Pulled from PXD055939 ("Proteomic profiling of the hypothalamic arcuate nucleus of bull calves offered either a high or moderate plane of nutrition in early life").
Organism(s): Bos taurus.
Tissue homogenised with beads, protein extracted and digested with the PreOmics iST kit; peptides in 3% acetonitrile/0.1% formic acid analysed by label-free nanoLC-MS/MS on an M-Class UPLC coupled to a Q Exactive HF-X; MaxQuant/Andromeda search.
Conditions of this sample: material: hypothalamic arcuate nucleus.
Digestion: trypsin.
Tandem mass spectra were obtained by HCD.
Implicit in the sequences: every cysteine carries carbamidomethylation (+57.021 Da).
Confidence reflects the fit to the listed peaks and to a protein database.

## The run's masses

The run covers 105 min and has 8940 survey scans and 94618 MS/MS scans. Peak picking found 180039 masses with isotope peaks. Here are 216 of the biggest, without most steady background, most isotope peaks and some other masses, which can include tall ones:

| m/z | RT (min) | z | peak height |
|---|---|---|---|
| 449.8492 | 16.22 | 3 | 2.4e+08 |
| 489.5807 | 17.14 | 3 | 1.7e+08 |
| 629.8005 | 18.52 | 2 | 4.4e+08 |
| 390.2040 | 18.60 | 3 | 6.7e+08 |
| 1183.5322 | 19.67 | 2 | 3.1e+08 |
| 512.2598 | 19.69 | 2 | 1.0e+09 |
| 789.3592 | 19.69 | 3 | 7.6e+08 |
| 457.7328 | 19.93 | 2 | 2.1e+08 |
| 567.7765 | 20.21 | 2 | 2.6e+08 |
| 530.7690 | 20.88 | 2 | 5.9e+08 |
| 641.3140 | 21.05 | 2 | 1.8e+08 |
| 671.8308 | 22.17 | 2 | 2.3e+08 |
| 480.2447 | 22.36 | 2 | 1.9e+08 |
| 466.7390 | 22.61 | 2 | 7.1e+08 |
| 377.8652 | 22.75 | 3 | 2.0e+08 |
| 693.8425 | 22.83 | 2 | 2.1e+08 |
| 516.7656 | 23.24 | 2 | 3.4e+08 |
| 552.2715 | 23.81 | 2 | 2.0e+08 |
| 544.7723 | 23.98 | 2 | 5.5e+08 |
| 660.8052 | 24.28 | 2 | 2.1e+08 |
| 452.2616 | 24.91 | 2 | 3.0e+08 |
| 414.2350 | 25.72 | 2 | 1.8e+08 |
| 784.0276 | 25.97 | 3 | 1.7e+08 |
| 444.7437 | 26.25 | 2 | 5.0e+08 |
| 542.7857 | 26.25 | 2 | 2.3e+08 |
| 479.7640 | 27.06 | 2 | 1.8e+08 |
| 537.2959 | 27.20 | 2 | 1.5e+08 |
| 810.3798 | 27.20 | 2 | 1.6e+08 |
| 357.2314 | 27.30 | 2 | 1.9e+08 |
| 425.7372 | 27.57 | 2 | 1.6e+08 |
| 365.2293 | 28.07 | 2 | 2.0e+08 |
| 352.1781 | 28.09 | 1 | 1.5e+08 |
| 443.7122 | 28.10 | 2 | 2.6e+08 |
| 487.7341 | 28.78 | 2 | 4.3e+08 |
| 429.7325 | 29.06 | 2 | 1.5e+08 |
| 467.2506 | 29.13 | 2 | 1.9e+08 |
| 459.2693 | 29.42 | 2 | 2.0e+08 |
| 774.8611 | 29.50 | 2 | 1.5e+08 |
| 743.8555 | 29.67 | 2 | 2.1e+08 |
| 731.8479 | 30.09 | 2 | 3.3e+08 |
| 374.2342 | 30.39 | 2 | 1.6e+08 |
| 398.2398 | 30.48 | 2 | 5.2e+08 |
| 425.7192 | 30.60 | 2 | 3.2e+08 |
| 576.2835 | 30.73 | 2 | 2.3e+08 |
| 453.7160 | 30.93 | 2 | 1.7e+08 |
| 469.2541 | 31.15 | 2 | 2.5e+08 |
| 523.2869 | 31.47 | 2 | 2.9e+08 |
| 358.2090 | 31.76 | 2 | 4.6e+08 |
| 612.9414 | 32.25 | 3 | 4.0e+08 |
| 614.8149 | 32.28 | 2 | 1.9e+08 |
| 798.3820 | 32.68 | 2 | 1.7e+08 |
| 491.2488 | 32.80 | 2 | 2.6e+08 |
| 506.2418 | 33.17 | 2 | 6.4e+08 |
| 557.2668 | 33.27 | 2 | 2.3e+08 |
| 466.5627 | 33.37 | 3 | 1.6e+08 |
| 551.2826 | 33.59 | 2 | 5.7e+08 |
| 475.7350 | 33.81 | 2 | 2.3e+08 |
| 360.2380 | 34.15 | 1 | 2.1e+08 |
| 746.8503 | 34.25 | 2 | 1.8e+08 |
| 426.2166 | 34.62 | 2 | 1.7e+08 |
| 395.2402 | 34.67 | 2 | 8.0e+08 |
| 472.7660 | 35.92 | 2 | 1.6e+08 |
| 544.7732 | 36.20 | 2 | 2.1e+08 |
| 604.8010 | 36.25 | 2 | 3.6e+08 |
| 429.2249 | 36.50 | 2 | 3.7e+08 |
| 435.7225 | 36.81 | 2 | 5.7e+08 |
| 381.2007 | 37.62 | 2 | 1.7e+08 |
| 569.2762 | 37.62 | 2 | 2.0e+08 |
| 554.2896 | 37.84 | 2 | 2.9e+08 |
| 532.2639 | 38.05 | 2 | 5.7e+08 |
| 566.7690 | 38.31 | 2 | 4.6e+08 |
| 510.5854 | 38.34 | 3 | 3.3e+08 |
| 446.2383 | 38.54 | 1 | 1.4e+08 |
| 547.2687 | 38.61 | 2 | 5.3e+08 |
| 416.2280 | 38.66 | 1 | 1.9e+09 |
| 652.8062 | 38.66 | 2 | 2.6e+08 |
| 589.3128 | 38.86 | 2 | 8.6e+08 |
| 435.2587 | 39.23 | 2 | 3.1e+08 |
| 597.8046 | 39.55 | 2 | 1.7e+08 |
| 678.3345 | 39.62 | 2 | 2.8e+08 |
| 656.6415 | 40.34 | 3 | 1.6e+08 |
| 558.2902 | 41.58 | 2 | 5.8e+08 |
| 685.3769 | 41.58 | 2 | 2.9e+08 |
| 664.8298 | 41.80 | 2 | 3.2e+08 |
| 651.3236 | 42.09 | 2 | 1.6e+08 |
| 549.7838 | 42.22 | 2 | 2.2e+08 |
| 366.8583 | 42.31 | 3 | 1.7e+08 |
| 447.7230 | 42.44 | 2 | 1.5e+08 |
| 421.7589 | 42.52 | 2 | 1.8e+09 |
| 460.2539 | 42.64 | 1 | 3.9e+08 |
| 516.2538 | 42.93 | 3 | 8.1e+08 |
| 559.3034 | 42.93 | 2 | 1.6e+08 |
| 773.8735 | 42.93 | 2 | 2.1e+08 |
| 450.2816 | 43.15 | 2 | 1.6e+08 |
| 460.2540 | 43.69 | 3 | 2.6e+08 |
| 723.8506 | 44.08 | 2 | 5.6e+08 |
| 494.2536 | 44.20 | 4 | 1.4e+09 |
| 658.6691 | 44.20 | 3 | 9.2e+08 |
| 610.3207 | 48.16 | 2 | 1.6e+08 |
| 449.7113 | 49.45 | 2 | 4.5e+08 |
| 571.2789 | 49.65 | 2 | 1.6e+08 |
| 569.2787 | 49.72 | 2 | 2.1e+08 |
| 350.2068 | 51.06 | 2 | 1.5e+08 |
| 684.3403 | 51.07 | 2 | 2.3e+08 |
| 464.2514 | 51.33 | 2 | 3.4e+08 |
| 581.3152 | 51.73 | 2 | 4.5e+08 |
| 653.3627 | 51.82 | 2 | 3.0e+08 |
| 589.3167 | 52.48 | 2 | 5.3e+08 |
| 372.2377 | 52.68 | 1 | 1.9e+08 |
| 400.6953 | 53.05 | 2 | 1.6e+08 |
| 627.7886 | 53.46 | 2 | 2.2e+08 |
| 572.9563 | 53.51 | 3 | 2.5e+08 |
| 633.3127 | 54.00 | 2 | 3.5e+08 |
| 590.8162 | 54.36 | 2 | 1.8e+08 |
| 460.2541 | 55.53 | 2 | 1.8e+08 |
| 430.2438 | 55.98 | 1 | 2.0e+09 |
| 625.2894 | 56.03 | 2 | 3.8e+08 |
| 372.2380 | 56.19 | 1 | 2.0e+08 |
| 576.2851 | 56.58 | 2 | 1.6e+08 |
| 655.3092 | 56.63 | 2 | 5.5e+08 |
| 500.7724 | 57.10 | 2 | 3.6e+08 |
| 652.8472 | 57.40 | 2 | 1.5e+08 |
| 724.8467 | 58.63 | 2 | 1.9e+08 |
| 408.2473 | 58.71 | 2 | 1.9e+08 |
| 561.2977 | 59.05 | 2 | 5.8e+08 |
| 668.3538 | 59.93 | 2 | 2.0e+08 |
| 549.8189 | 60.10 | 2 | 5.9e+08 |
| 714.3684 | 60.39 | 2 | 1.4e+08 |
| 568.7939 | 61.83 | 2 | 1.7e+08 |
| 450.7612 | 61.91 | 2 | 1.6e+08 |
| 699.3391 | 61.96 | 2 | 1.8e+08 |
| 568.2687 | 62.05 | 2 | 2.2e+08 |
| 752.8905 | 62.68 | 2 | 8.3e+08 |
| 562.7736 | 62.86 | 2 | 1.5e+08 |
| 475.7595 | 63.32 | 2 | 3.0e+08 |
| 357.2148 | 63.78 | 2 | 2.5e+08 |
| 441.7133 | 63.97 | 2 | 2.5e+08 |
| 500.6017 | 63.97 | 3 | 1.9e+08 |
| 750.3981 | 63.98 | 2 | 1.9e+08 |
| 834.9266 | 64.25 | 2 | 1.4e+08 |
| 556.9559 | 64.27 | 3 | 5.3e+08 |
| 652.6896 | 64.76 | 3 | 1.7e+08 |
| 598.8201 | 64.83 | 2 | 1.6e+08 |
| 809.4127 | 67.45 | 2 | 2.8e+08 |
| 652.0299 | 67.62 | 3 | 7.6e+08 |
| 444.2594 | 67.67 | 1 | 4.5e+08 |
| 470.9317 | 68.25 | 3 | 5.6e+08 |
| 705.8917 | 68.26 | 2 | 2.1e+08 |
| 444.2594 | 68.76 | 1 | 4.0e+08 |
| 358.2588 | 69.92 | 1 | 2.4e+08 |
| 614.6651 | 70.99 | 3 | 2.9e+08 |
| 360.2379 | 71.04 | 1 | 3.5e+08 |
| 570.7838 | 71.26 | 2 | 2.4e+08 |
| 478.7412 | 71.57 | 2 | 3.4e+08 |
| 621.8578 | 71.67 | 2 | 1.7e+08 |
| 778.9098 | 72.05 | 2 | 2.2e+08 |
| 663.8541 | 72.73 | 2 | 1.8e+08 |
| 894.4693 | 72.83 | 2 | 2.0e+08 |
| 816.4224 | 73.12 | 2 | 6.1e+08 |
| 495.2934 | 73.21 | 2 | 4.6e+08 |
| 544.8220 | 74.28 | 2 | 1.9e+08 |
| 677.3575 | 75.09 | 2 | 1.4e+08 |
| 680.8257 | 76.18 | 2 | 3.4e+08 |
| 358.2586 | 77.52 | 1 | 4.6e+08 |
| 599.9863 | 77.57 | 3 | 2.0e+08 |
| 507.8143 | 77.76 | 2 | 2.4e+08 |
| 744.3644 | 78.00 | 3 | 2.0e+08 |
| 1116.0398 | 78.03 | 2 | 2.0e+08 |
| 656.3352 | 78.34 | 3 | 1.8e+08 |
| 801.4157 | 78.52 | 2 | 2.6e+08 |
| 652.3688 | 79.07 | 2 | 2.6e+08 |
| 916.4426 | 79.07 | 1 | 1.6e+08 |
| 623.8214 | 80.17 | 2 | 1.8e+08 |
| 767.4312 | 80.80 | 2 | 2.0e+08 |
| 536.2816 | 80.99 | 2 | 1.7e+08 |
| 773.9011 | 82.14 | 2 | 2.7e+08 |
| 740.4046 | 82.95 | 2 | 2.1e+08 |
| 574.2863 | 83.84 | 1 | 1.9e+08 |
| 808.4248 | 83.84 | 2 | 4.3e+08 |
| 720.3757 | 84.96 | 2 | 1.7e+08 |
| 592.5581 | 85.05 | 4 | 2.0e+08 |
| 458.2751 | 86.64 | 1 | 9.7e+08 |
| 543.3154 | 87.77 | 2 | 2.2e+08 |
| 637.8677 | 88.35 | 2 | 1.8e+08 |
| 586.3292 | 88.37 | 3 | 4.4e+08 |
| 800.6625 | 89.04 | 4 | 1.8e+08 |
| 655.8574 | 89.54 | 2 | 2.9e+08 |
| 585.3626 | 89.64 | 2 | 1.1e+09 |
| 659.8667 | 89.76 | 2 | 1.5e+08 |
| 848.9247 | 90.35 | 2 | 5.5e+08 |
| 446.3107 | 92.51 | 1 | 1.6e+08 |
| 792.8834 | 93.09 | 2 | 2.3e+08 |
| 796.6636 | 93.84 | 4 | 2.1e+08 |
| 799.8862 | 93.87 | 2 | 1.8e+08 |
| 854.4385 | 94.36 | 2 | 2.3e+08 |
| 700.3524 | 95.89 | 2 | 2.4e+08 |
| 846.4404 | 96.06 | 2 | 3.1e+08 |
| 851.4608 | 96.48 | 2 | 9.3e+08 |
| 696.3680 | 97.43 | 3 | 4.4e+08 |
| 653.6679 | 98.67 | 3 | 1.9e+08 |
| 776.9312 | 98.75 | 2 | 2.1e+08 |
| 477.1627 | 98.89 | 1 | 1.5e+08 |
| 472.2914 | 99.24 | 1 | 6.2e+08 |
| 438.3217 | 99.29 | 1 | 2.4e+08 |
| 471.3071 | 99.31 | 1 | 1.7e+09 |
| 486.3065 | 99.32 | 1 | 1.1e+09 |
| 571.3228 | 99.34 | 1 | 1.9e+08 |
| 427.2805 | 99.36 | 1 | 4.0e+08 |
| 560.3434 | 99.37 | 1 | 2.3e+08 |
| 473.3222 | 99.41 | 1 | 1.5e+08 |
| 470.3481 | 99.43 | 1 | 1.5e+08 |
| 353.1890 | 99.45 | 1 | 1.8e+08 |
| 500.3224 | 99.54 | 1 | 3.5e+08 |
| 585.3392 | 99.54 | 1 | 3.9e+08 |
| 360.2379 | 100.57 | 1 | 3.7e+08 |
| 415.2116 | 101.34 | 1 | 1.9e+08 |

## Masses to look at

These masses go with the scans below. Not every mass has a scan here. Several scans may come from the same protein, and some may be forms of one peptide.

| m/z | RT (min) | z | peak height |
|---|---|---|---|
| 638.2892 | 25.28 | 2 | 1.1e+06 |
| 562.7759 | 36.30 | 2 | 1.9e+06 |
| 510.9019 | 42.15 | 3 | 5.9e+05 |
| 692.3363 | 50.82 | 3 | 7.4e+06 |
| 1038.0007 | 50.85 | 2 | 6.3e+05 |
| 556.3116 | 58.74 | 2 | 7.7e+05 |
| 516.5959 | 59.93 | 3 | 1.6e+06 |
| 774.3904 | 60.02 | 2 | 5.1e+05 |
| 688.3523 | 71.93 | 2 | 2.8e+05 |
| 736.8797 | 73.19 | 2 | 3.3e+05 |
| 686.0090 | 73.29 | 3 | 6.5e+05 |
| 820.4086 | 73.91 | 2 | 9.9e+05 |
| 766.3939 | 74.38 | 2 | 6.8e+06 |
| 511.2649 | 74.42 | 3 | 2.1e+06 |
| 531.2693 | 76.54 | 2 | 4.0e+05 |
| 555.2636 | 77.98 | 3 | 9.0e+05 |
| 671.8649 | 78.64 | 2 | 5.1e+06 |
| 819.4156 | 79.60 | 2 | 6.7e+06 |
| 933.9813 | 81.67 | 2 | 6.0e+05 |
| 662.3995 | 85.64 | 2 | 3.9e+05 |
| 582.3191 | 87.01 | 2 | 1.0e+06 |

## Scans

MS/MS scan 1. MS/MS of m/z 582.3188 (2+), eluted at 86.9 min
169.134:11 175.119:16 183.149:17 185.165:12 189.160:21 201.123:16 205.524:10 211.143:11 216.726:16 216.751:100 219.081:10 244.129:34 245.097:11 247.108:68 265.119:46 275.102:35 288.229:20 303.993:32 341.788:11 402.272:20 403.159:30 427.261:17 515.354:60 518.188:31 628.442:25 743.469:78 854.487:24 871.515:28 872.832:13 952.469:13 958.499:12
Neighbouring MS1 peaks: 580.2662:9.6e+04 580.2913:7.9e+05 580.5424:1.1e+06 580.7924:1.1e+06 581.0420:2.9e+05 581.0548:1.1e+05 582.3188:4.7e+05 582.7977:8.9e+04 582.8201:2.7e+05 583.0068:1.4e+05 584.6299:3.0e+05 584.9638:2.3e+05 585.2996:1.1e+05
Ions assigned: none
Leading candidate: no reliable match

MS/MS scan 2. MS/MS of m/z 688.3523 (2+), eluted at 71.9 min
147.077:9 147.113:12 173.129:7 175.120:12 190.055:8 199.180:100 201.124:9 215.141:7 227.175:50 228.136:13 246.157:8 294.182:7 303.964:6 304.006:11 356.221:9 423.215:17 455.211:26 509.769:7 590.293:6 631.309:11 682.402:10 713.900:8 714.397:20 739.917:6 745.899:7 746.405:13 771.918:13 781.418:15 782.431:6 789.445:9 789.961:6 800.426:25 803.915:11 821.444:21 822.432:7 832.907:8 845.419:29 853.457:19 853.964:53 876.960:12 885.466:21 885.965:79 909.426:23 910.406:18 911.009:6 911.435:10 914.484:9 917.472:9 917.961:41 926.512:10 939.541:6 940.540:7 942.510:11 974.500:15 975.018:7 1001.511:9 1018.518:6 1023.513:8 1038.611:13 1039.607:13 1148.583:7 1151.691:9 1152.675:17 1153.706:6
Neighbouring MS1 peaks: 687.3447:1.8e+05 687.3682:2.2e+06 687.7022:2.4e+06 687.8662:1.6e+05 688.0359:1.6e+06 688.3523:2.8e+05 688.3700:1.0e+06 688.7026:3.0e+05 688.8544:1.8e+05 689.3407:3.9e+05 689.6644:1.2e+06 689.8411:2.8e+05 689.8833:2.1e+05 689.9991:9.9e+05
Ions assigned:
175.12	y1+
228.14	b2+
246.16	y2+
590.29	y6+
782.43	y8-H2O+
800.43	y8+
914.48	y9+
1001.51	y10+
1148.58	y11+
Leading candidate: INFSNPLSAADAR
Reliability: 90%
Source protein: Calcipressin-1 (RCAN1, Q3ZBP4)

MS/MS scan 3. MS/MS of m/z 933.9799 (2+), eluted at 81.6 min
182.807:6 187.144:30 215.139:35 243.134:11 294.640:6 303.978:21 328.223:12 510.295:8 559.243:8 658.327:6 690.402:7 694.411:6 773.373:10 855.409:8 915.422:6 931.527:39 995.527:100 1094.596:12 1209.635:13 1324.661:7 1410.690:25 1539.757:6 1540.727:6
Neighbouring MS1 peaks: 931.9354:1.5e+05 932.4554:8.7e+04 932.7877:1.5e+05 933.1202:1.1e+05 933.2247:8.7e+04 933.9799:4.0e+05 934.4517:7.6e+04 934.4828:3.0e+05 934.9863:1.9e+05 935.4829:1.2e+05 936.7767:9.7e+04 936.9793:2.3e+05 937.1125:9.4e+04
Ions assigned:
187.14	a2+
215.14	b2+
243.13	internal LE
328.22	b3+
510.30	y4+
694.41	y6+
773.37	b7+
855.41	b8-NH3+
931.53	y9-CH4SO+
995.53	y9+
1094.60	y10+
1209.64	y11+
1410.69	y13+
1539.76	y14+
Leading candidate: TILESNDVPGM[+15.9949]LAYSLK
Reliability: 99%
Source protein: 26S proteasome non-ATPase regulatory subunit 1 (PSMD1, A0AAA9TQK0)

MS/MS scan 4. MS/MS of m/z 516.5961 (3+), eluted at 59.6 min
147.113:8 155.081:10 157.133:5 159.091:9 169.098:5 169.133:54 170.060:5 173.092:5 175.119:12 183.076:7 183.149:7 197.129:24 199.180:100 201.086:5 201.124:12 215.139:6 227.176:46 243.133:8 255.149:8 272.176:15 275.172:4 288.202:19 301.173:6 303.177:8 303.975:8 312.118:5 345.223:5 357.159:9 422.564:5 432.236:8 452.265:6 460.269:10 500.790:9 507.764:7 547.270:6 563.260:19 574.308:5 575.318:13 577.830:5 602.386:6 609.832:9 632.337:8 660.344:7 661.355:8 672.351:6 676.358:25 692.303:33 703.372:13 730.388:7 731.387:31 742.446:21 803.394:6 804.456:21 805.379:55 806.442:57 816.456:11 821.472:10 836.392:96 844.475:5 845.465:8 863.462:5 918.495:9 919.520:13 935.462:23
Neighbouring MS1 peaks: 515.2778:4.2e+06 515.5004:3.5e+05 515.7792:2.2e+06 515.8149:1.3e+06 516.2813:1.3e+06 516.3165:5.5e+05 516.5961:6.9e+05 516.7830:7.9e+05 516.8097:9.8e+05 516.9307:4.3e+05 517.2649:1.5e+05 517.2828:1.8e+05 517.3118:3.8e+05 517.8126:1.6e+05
Ions assigned:
147.11	y1+
173.09	a2+
183.08	b2-H2O+
201.09	b2+
312.12	b3-H2O+
500.79	y9++
574.31	y10++
577.83	y11-CH4SO++
609.83	y11++
632.34	y5+
703.37	y6+
816.46	y7+
Leading candidate: EAEAM[+15.9949]ALLAEAERK
Reliability: 90%
Source protein: Alpha-soluble NSF attachment protein (NAPA, P81125)

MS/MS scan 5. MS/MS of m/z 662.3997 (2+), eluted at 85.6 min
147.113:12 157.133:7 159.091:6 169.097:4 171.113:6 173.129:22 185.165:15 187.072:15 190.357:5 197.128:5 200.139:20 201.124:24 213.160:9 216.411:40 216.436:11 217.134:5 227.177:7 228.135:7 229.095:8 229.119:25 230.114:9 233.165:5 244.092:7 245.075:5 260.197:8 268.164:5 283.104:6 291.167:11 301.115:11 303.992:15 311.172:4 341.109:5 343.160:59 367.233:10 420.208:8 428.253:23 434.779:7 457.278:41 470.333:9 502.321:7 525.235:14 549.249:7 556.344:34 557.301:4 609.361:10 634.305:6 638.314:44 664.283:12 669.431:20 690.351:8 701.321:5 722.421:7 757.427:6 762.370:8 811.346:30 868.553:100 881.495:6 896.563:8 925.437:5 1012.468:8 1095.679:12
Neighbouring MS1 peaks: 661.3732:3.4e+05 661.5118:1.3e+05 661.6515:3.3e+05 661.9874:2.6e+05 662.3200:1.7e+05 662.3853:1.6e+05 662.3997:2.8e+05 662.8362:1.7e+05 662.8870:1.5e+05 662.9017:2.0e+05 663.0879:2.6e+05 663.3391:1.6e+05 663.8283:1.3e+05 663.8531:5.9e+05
Ions assigned:
147.11	y1+
201.12	a2+
229.12	b2+
260.20	y2+
268.16	internal PAV
343.16	b3+
367.23	internal PAVV
434.78	y8++
502.32	y4+
609.36	internal PAVVIE
868.55	y8+
1095.68	y10+
Leading candidate: VENIPAVVIEIK
Reliability: 99%
Source protein: Solute carrier family 30 member 1 (SLC30A1, E1BN60)

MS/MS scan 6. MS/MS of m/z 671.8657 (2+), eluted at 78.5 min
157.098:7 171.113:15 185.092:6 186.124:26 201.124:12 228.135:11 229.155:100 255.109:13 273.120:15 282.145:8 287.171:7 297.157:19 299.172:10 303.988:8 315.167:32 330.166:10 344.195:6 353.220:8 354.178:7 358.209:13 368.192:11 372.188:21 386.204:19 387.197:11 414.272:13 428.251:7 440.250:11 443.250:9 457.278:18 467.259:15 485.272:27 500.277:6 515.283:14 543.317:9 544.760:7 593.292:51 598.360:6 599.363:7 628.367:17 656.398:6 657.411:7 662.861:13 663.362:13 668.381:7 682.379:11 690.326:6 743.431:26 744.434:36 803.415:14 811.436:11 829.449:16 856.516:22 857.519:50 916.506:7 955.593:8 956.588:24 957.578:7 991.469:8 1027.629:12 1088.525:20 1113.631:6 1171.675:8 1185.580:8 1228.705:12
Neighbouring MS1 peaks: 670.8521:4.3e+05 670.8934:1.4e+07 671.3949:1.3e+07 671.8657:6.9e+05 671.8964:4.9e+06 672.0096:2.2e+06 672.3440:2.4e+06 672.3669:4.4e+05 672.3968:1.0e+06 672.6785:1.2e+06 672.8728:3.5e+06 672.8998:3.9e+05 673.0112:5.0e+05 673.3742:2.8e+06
Ions assigned:
282.15	b3-NH3+
299.17	b3+
315.17	y3-H2O+
428.25	y4-H2O+
662.86	precursor-H2O++
663.36	precursor-NH3++
690.33	y6+
803.42	y7+
916.51	y8+
Leading candidate: QAVQILDELADK
Reliability: 90%
Source protein: Endophilin-A2 (SH3GL1, Q2KJA1)
Probably co-isolated: LGGSAVISLEGKPL, 2+, precursor 670.89. Ions: b2+ 171.11, b3+ 228.14, y2+ 229.16, b5+ 386.20, y4+ 414.27, b6+ 485.27, y5+ 543.32, b7+ 598.36, y6+ 656.40, y7+ 743.43, y8+ 856.52

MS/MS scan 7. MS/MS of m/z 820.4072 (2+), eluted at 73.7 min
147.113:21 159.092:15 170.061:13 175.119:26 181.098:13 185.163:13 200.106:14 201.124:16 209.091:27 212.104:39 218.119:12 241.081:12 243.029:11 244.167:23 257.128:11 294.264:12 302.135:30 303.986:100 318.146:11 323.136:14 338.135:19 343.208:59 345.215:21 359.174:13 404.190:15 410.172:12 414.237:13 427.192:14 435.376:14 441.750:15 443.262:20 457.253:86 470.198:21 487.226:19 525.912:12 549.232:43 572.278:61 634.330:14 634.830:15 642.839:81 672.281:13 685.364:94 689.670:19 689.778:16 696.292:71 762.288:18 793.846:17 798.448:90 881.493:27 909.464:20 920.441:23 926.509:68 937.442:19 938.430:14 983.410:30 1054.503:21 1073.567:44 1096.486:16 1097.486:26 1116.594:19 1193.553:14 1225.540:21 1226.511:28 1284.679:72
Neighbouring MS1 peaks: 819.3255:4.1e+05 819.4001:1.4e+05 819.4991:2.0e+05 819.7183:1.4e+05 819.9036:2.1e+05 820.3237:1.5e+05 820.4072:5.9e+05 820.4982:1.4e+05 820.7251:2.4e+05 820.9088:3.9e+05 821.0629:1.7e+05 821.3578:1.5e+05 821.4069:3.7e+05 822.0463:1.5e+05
Ions assigned:
175.12	y1+
209.09	b2-H2O+
212.10	internal PN
338.14	b3-H2O+
343.21	y3+
359.17	internal PNF
457.25	y4+
549.23	b5-H2O+
572.28	y5+
634.33	y11-NH3++
634.83	y11-NH3++ iso1
642.84	y11++
685.36	y6+
798.45	y7+
926.51	y8+
937.44	b8-H2O+
938.43	b8-NH3+
1073.57	y9+
1284.68	y11+
Leading candidate: EPEPNFQLLDNPAR
Reliability: 99%
Source protein: 26S proteasome non-ATPase regulatory subunit 1 (PSMD1, A0AAA9TQK0)

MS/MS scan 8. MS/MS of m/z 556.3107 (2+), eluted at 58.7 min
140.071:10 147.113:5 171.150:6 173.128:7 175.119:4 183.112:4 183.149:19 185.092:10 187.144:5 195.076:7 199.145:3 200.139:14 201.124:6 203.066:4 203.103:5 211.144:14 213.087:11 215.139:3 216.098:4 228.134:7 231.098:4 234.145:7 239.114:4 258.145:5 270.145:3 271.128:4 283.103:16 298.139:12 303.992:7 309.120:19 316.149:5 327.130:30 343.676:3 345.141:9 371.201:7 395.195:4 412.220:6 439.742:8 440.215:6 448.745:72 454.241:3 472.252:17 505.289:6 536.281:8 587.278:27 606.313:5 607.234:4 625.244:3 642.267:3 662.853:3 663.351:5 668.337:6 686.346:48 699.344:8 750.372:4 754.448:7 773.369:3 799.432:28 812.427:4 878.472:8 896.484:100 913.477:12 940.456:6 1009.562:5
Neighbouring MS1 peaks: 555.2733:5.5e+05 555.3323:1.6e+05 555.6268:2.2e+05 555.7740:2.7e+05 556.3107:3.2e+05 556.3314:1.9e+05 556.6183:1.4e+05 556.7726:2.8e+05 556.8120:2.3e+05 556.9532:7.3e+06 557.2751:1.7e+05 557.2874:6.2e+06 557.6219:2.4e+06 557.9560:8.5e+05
Ions assigned:
171.15	a2+
175.12	y1+
199.15	b2+
536.28	y4+
699.34	y5+
812.43	y6+
913.48	y7+
Leading candidate: VVTLYPYTR
Reliability: 90%
Source protein: ABI gene family member 3 (ABI3, A4FUD5)

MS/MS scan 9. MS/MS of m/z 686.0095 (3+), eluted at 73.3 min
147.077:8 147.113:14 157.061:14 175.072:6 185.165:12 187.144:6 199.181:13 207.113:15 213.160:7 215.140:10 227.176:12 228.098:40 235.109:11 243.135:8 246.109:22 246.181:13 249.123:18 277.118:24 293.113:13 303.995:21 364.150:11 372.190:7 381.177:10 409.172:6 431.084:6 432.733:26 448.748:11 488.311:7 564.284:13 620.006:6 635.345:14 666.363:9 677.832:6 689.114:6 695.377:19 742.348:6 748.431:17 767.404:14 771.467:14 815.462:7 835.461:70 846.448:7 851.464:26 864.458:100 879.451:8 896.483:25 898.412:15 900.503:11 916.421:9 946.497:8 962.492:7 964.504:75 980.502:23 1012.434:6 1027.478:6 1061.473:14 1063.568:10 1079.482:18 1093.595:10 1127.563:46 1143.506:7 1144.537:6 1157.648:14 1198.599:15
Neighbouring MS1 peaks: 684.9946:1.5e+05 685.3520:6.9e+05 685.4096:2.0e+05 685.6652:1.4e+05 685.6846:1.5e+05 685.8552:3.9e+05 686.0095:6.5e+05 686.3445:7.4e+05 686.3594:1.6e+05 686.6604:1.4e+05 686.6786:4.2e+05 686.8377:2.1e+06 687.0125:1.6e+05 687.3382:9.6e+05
Ions assigned:
432.73	y7++
666.36	y5+
742.35	b6+
767.40	y6+
846.45	y7-H2O+
864.46	y7+
898.41	b8-H2O+
916.42	b8+
1061.47	b9-H2O+
1079.48	b9+
Leading candidate: FHLSQESSYIPTQYSLR
Reliability: 90%
Source protein: Delta(14)-sterol reductase LBR (LBR, A0AAA9TNW6)
Probably co-isolated: SSAYESLM[+15.9949]EIVK, 2+, precursor 686.84. Ions: y1+ 147.11, b2+ 175.07, b3+ 246.11, y2+ 246.18, b4+ 409.17, y4+ 488.31, y5+ 635.35, y6+ 748.43, y7+ 835.46, y8+ 964.50, y9+ 1127.56, y10+ 1198.60

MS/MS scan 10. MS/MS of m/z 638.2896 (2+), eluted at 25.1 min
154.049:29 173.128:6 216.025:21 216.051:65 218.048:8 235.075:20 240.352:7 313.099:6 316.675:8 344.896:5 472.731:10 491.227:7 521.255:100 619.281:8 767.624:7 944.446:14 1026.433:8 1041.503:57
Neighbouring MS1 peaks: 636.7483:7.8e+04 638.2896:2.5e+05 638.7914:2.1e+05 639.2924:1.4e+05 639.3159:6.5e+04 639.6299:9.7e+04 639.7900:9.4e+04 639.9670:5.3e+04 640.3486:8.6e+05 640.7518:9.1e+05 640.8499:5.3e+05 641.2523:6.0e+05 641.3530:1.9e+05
Ions assigned:
235.08	b2+
472.73	y8++
491.23	y4+
521.26	y9++
619.28	y5+
944.45	y8+
1041.50	y9+
Leading candidate: SM[+15.9949]PPLDQPSCK
Reliability: 90%
Source protein: Endophilin-A2 (SH3GL1, Q2KJA1)

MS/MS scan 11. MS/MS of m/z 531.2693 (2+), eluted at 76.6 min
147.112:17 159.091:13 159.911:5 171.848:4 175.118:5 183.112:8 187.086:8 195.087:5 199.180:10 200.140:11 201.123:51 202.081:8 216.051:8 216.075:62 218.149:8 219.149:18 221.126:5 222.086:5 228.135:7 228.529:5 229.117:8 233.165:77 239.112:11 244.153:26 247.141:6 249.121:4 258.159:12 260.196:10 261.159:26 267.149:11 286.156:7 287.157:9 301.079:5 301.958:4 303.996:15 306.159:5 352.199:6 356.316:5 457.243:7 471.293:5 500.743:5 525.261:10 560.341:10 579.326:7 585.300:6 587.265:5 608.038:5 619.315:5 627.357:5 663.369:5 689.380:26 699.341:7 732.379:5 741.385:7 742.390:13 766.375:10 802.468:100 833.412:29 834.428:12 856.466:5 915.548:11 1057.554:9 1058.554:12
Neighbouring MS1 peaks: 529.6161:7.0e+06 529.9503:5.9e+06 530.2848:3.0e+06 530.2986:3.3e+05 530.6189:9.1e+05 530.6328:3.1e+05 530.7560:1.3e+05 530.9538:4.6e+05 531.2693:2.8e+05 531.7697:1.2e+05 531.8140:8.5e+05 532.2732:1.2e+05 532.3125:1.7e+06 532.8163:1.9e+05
Ions assigned:
147.11	y1+
201.12	a2+
229.12	b2+
457.24	y3+
585.30	y4+
833.41	y6+
Leading candidate: DITFQYFK
Reliability: 90%
Source protein: Calcipressin-1 (RCAN1, Q3ZBP4)
Probably co-isolated: FLLENSVLK, 2+, precursor 531.81. Ions: y2+ 260.20, b2+ 261.16, y5+ 560.34, y6+ 689.38, y7+ 802.47, y8+ 915.55

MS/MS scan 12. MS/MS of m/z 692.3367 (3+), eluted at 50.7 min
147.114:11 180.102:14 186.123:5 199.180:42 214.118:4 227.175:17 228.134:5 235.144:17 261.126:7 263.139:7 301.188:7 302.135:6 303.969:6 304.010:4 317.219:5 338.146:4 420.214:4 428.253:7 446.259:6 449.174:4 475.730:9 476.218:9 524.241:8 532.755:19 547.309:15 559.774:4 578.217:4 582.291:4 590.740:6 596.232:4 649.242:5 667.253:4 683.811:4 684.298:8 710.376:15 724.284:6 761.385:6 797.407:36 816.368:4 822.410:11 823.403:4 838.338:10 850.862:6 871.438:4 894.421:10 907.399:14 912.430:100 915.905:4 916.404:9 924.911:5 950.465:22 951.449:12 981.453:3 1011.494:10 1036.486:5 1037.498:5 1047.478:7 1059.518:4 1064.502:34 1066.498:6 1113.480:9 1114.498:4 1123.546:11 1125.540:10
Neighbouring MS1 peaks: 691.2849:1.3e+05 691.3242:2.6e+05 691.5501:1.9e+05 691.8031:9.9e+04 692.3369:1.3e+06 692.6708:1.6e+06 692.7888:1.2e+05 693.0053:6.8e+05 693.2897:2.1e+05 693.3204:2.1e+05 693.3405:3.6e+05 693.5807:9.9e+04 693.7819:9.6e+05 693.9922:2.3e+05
Ions assigned:
147.11	y1+
186.12	internal NV-CO
199.18	a2+
214.12	internal NV
227.18	b2+
302.14	internal VDS
317.22	y3+
338.15	internal EAH
428.25	y4-H2O+
446.26	y4+
475.73	b8++
524.24	b9-NH3++
532.76	b9++
547.31	y5+
582.29	b10++
710.38	y6+
797.41	y7+
816.37	y14-NH3++
822.41	b7+
894.42	y8-H2O+
912.43	y8+
915.91	y16-H2O++
916.40	y16-NH3++
924.91	y16++
950.47	b8+
981.45	y17++
1011.49	y9+
1047.48	b9-NH3+
1064.50	b9+
1125.54	y10+
Leading candidate: LLEAHEEQNVDSYTEAVK
Reliability: 99%
Source protein: Alpha-soluble NSF attachment protein (NAPA, P81125)

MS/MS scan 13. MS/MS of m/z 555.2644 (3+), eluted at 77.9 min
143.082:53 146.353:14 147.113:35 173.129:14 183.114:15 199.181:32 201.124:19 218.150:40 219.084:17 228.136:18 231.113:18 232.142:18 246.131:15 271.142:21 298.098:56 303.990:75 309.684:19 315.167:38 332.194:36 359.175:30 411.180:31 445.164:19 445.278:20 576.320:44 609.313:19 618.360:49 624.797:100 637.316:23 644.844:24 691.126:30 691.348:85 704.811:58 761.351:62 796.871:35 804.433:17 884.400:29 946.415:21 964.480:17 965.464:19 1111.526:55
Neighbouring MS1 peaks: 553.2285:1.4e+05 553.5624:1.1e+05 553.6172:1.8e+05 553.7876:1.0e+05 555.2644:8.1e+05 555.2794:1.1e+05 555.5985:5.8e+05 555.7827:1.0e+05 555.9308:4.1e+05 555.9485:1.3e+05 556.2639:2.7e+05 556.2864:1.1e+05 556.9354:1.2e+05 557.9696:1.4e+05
Ions assigned:
143.08	b2+
147.11	y1+
201.12	y2-NH3+
218.15	y2+
228.14	internal LN
298.10	internal CH
315.17	y3-NH3+
332.19	y3+
359.18	internal MLN
411.18	internal LCH
445.16	internal CHF
445.28	y4+
576.32	y5+
624.80	y10++
691.35	y6+
704.81	y11++
761.35	y12++
796.87	y13++
804.43	y7+
1111.53	y9+
Leading candidate: AALCHFCIDMLNAK
Reliability: 99%
Source protein: Alpha-soluble NSF attachment protein (NAPA, P81125)

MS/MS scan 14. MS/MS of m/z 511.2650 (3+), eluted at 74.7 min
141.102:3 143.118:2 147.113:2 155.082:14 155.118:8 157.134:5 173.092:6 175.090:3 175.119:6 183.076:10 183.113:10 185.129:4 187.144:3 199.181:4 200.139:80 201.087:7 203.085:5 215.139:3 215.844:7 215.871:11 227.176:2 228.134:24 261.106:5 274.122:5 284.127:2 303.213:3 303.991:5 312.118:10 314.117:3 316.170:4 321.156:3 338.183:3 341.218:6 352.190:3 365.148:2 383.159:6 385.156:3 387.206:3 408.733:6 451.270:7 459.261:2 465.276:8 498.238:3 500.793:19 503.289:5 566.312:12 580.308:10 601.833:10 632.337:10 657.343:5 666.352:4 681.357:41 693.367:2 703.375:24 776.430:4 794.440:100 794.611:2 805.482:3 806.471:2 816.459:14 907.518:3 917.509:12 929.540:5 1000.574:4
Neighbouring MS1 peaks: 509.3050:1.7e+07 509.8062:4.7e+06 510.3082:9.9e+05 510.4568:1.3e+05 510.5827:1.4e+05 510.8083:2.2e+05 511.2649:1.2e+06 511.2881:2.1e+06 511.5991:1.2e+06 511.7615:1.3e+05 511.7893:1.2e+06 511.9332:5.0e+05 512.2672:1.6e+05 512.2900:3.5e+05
Compared with scan 4, the neutral mass is about 15.99 Da lighter. Recurring here: that scan's b2+, y1+, y5+, y6+, y7+ and y9++. Shifted by that mass, divided by the ion's charge: that scan's y10++ to 566.31, y11++ to 601.83.
Ions assigned:
147.11	y1+
173.09	a2+
183.08	b2-H2O+
201.09	b2+
274.12	internal AMA
303.21	y2+
312.12	b3-H2O+
316.17	internal MAL
352.19	y6++
383.16	b4-H2O+
387.21	internal AMAL
408.73	y7++
465.28	y8++
500.79	y9++
503.29	y4+
566.31	y10++
601.83	y11++
632.34	y5+
657.34	y12-H2O++
666.35	y12++
693.37	y13-NH3++
703.38	y6+
816.46	y7+
929.54	y8+
1000.57	y9+
Leading candidate: EAEAMALLAEAERK
Reliability: 99%
Source protein: Alpha-soluble NSF attachment protein (NAPA, P81125)
Probably co-isolated: NILTEIYR, 2+, precursor 511.29. Ions: y1+ 175.12, b2+ 228.13, y2+ 338.18, b3+ 341.22, y4+ 580.31, y5+ 681.36, y6+ 794.44

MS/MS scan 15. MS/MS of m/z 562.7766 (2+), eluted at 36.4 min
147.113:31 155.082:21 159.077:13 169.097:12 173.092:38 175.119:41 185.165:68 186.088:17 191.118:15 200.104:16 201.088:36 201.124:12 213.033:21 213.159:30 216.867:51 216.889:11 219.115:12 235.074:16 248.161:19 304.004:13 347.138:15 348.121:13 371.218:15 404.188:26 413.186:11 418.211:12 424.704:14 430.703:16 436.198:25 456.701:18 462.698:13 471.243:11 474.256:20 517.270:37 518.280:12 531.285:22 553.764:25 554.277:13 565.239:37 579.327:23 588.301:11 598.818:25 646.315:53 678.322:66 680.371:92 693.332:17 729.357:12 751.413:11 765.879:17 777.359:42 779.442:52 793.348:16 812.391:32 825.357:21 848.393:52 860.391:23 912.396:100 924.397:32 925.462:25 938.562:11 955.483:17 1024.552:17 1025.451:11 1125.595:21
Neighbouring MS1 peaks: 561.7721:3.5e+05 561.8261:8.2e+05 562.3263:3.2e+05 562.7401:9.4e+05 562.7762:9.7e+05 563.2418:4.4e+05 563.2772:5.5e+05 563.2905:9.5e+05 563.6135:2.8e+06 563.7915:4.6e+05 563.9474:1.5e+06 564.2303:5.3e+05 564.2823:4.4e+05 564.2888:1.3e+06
Ions assigned:
175.12	y1+
185.17	a2+
213.16	b2+
413.19	y6++
424.70	y7-CH4SO++
436.20	y3+
456.70	y7++
553.76	precursor-H2O++
565.24	y4+
678.32	y5+
825.36	y6+
848.39	y7-CH4SO+
912.40	y7+
Leading candidate: VLSM[+15.9949]LETCR
Reliability: 99%
Source protein: 26S proteasome non-ATPase regulatory subunit 1 (PSMD1, A0AAA9TQK0)
Probably co-isolated: AEM[+15.9949]MELNDR, 2+, precursor 562.74. Ions: b2+ 201.09, b3+ 348.12, y3+ 404.19, y4+ 517.27, y5+ 646.32, y6+ 777.36, y7+ 924.40

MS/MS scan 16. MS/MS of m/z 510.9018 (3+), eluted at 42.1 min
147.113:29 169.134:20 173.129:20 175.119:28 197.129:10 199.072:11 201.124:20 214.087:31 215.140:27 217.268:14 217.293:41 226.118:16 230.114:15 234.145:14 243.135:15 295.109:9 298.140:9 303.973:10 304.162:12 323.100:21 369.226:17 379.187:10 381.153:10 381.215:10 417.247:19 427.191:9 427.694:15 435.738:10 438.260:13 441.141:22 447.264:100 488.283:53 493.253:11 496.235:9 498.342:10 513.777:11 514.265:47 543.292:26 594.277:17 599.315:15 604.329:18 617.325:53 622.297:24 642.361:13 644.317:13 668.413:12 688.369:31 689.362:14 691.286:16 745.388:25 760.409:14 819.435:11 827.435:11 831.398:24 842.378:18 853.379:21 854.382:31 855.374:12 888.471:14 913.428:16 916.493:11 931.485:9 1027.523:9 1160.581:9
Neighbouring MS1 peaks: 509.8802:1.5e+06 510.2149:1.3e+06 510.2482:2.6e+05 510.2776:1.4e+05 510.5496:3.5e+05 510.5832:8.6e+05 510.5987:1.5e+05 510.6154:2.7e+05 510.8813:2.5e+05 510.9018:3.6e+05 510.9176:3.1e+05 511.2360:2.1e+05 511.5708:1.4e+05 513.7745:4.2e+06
Ions assigned:
147.11	y1+
514.27	y9++
594.28	y10++
831.40	y7+
1027.52	y9+
Leading candidate: EDVCPVFDHSPTK
Reliability: 90%
Source protein: Tyrosine-protein phosphatase non-receptor type (PTPN2, A0AAA9TAZ9)
Probably co-isolated: VGGHAAEYGAEALER, 3+, precursor 510.58. Ions: y1+ 175.12, y2+ 304.16, y3+ 417.25, y4+ 488.28, b6+ 493.25, y5+ 617.33, b7+ 622.30, y7+ 745.39, b9+ 842.38

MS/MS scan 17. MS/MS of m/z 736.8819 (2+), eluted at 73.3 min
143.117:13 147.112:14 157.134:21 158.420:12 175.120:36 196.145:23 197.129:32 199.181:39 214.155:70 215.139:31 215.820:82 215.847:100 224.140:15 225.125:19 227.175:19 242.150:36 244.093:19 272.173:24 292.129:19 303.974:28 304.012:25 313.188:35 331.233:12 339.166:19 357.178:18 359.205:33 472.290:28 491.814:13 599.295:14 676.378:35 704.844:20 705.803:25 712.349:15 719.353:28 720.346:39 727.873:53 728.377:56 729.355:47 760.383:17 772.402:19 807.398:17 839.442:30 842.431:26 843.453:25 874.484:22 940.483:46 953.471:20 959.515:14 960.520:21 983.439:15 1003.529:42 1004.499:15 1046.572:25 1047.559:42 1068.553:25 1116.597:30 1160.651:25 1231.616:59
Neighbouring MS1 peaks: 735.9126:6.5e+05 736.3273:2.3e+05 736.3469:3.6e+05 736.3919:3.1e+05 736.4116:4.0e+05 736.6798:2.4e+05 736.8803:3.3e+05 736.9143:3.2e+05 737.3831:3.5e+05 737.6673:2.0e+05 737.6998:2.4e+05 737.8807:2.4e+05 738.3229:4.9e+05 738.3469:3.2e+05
Ions assigned:
175.12	y1+
214.16	a2+
224.14	b2-H2O+
225.13	b2-NH3+
242.15	b2+
359.21	y3+
472.29	y4+
676.38	y6+
727.87	precursor-H2O++
728.38	precursor-NH3++
839.44	y7+
1068.55	y9+
1231.62	y10+
Leading candidate: QIYQTYGFLPSR
Reliability: 99%
Source protein: Heat shock 70 kDa protein 13 (HSPA13, Q2TBX4)

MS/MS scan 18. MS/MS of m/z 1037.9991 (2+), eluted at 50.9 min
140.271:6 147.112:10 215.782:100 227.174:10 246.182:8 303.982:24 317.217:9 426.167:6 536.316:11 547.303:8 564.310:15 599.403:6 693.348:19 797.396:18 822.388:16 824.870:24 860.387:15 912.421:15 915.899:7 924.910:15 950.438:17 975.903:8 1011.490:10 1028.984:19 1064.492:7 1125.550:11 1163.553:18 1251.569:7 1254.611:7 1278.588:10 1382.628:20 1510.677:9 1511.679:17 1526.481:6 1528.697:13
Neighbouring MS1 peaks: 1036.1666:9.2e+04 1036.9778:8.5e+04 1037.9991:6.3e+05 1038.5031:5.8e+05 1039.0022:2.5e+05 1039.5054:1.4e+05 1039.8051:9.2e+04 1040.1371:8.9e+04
Same neutral mass as scan 12, at another charge and at about the same time. Recurring here: scan 12's b9+, y1+, y3+, y5+, y7+, y8+, y9+ and y16++.
Ions assigned:
147.11	y1+
227.17	b2+
246.18	y2+
317.22	y3+
536.32	a5+
547.30	y5+
564.31	b5+
693.35	b6+
797.40	y7+
822.39	b7+
824.87	y14++
860.39	y15++
912.42	y8+
915.90	y16-H2O++
924.91	y16++
950.44	b8+
1011.49	y9+
1028.98	precursor-H2O++
1064.49	b9+
1163.55	b10+
1278.59	b11+
1382.63	y12+
1510.68	b13-H2O+
1511.68	y13+
1528.70	b13+
Leading candidate: LLEAHEEQNVDSYTEAVK
Reliability: 99%
Source protein: Alpha-soluble NSF attachment protein (NAPA, P81125)

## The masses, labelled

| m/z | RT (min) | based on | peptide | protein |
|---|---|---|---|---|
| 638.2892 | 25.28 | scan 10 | SM[+15.9949]PPLDQPSCK | SH3GL1 |
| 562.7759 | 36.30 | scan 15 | VLSM[+15.9949]LETCR | PSMD1 |
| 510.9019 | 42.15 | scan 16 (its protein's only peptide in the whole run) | EDVCPVFDHSPTK | PTPN2 (rests on one peptide) |
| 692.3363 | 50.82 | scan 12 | LLEAHEEQNVDSYTEAVK | NAPA |
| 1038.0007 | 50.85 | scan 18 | LLEAHEEQNVDSYTEAVK | NAPA |
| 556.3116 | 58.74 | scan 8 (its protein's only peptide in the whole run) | VVTLYPYTR | ABI3 (rests on one peptide) |
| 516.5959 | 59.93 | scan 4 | EAEAM[+15.9949]ALLAEAERK | NAPA |
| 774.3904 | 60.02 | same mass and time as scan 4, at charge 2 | EAEAM[+15.9949]ALLAEAERK | NAPA |
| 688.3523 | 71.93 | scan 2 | INFSNPLSAADAR | RCAN1 |
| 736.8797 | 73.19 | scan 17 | QIYQTYGFLPSR | HSPA13 |
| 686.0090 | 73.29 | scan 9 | FHLSQESSYIPTQYSLR | LBR |
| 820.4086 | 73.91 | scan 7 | EPEPNFQLLDNPAR | PSMD1 |
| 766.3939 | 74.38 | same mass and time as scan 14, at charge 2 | EAEAMALLAEAERK | NAPA |
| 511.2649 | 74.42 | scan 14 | EAEAMALLAEAERK | NAPA |
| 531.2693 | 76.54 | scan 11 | DITFQYFK | RCAN1 |
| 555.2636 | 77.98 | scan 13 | AALCHFCIDMLNAK | NAPA |
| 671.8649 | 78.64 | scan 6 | QAVQILDELADK | SH3GL1 |
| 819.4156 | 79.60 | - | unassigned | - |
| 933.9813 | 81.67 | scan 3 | TILESNDVPGM[+15.9949]LAYSLK | PSMD1 |
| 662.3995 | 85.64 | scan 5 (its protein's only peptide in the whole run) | VENIPAVVIEIK | SLC30A1 (rests on one peptide) |
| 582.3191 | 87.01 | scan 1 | unassigned | - |

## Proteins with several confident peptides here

- Scans 2 and 11: 2 peptides of Calcipressin-1 (RCAN1, Q3ZBP4). These scans cover residues 42-49 and 56-68 of its 197 residues.
- Scans 3, 7 and 15: 3 peptides of 26S proteasome non-ATPase regulatory subunit 1 (PSMD1, A0AAA9TQK0). These scans cover residues 173-189, 877-890 and 898-906 of its 960 residues.
- Scans 4, 12, 13, 14 and 18: 3 peptides of Alpha-soluble NSF attachment protein (NAPA, P81125). These scans cover residues 7-20, 209-222 and 247-264 of its 295 residues.
- Scans 6 and 10: 2 peptides of Endophilin-A2 (SH3GL1, Q2KJA1). These scans cover residues 228-239 and 302-312 of its 368 residues.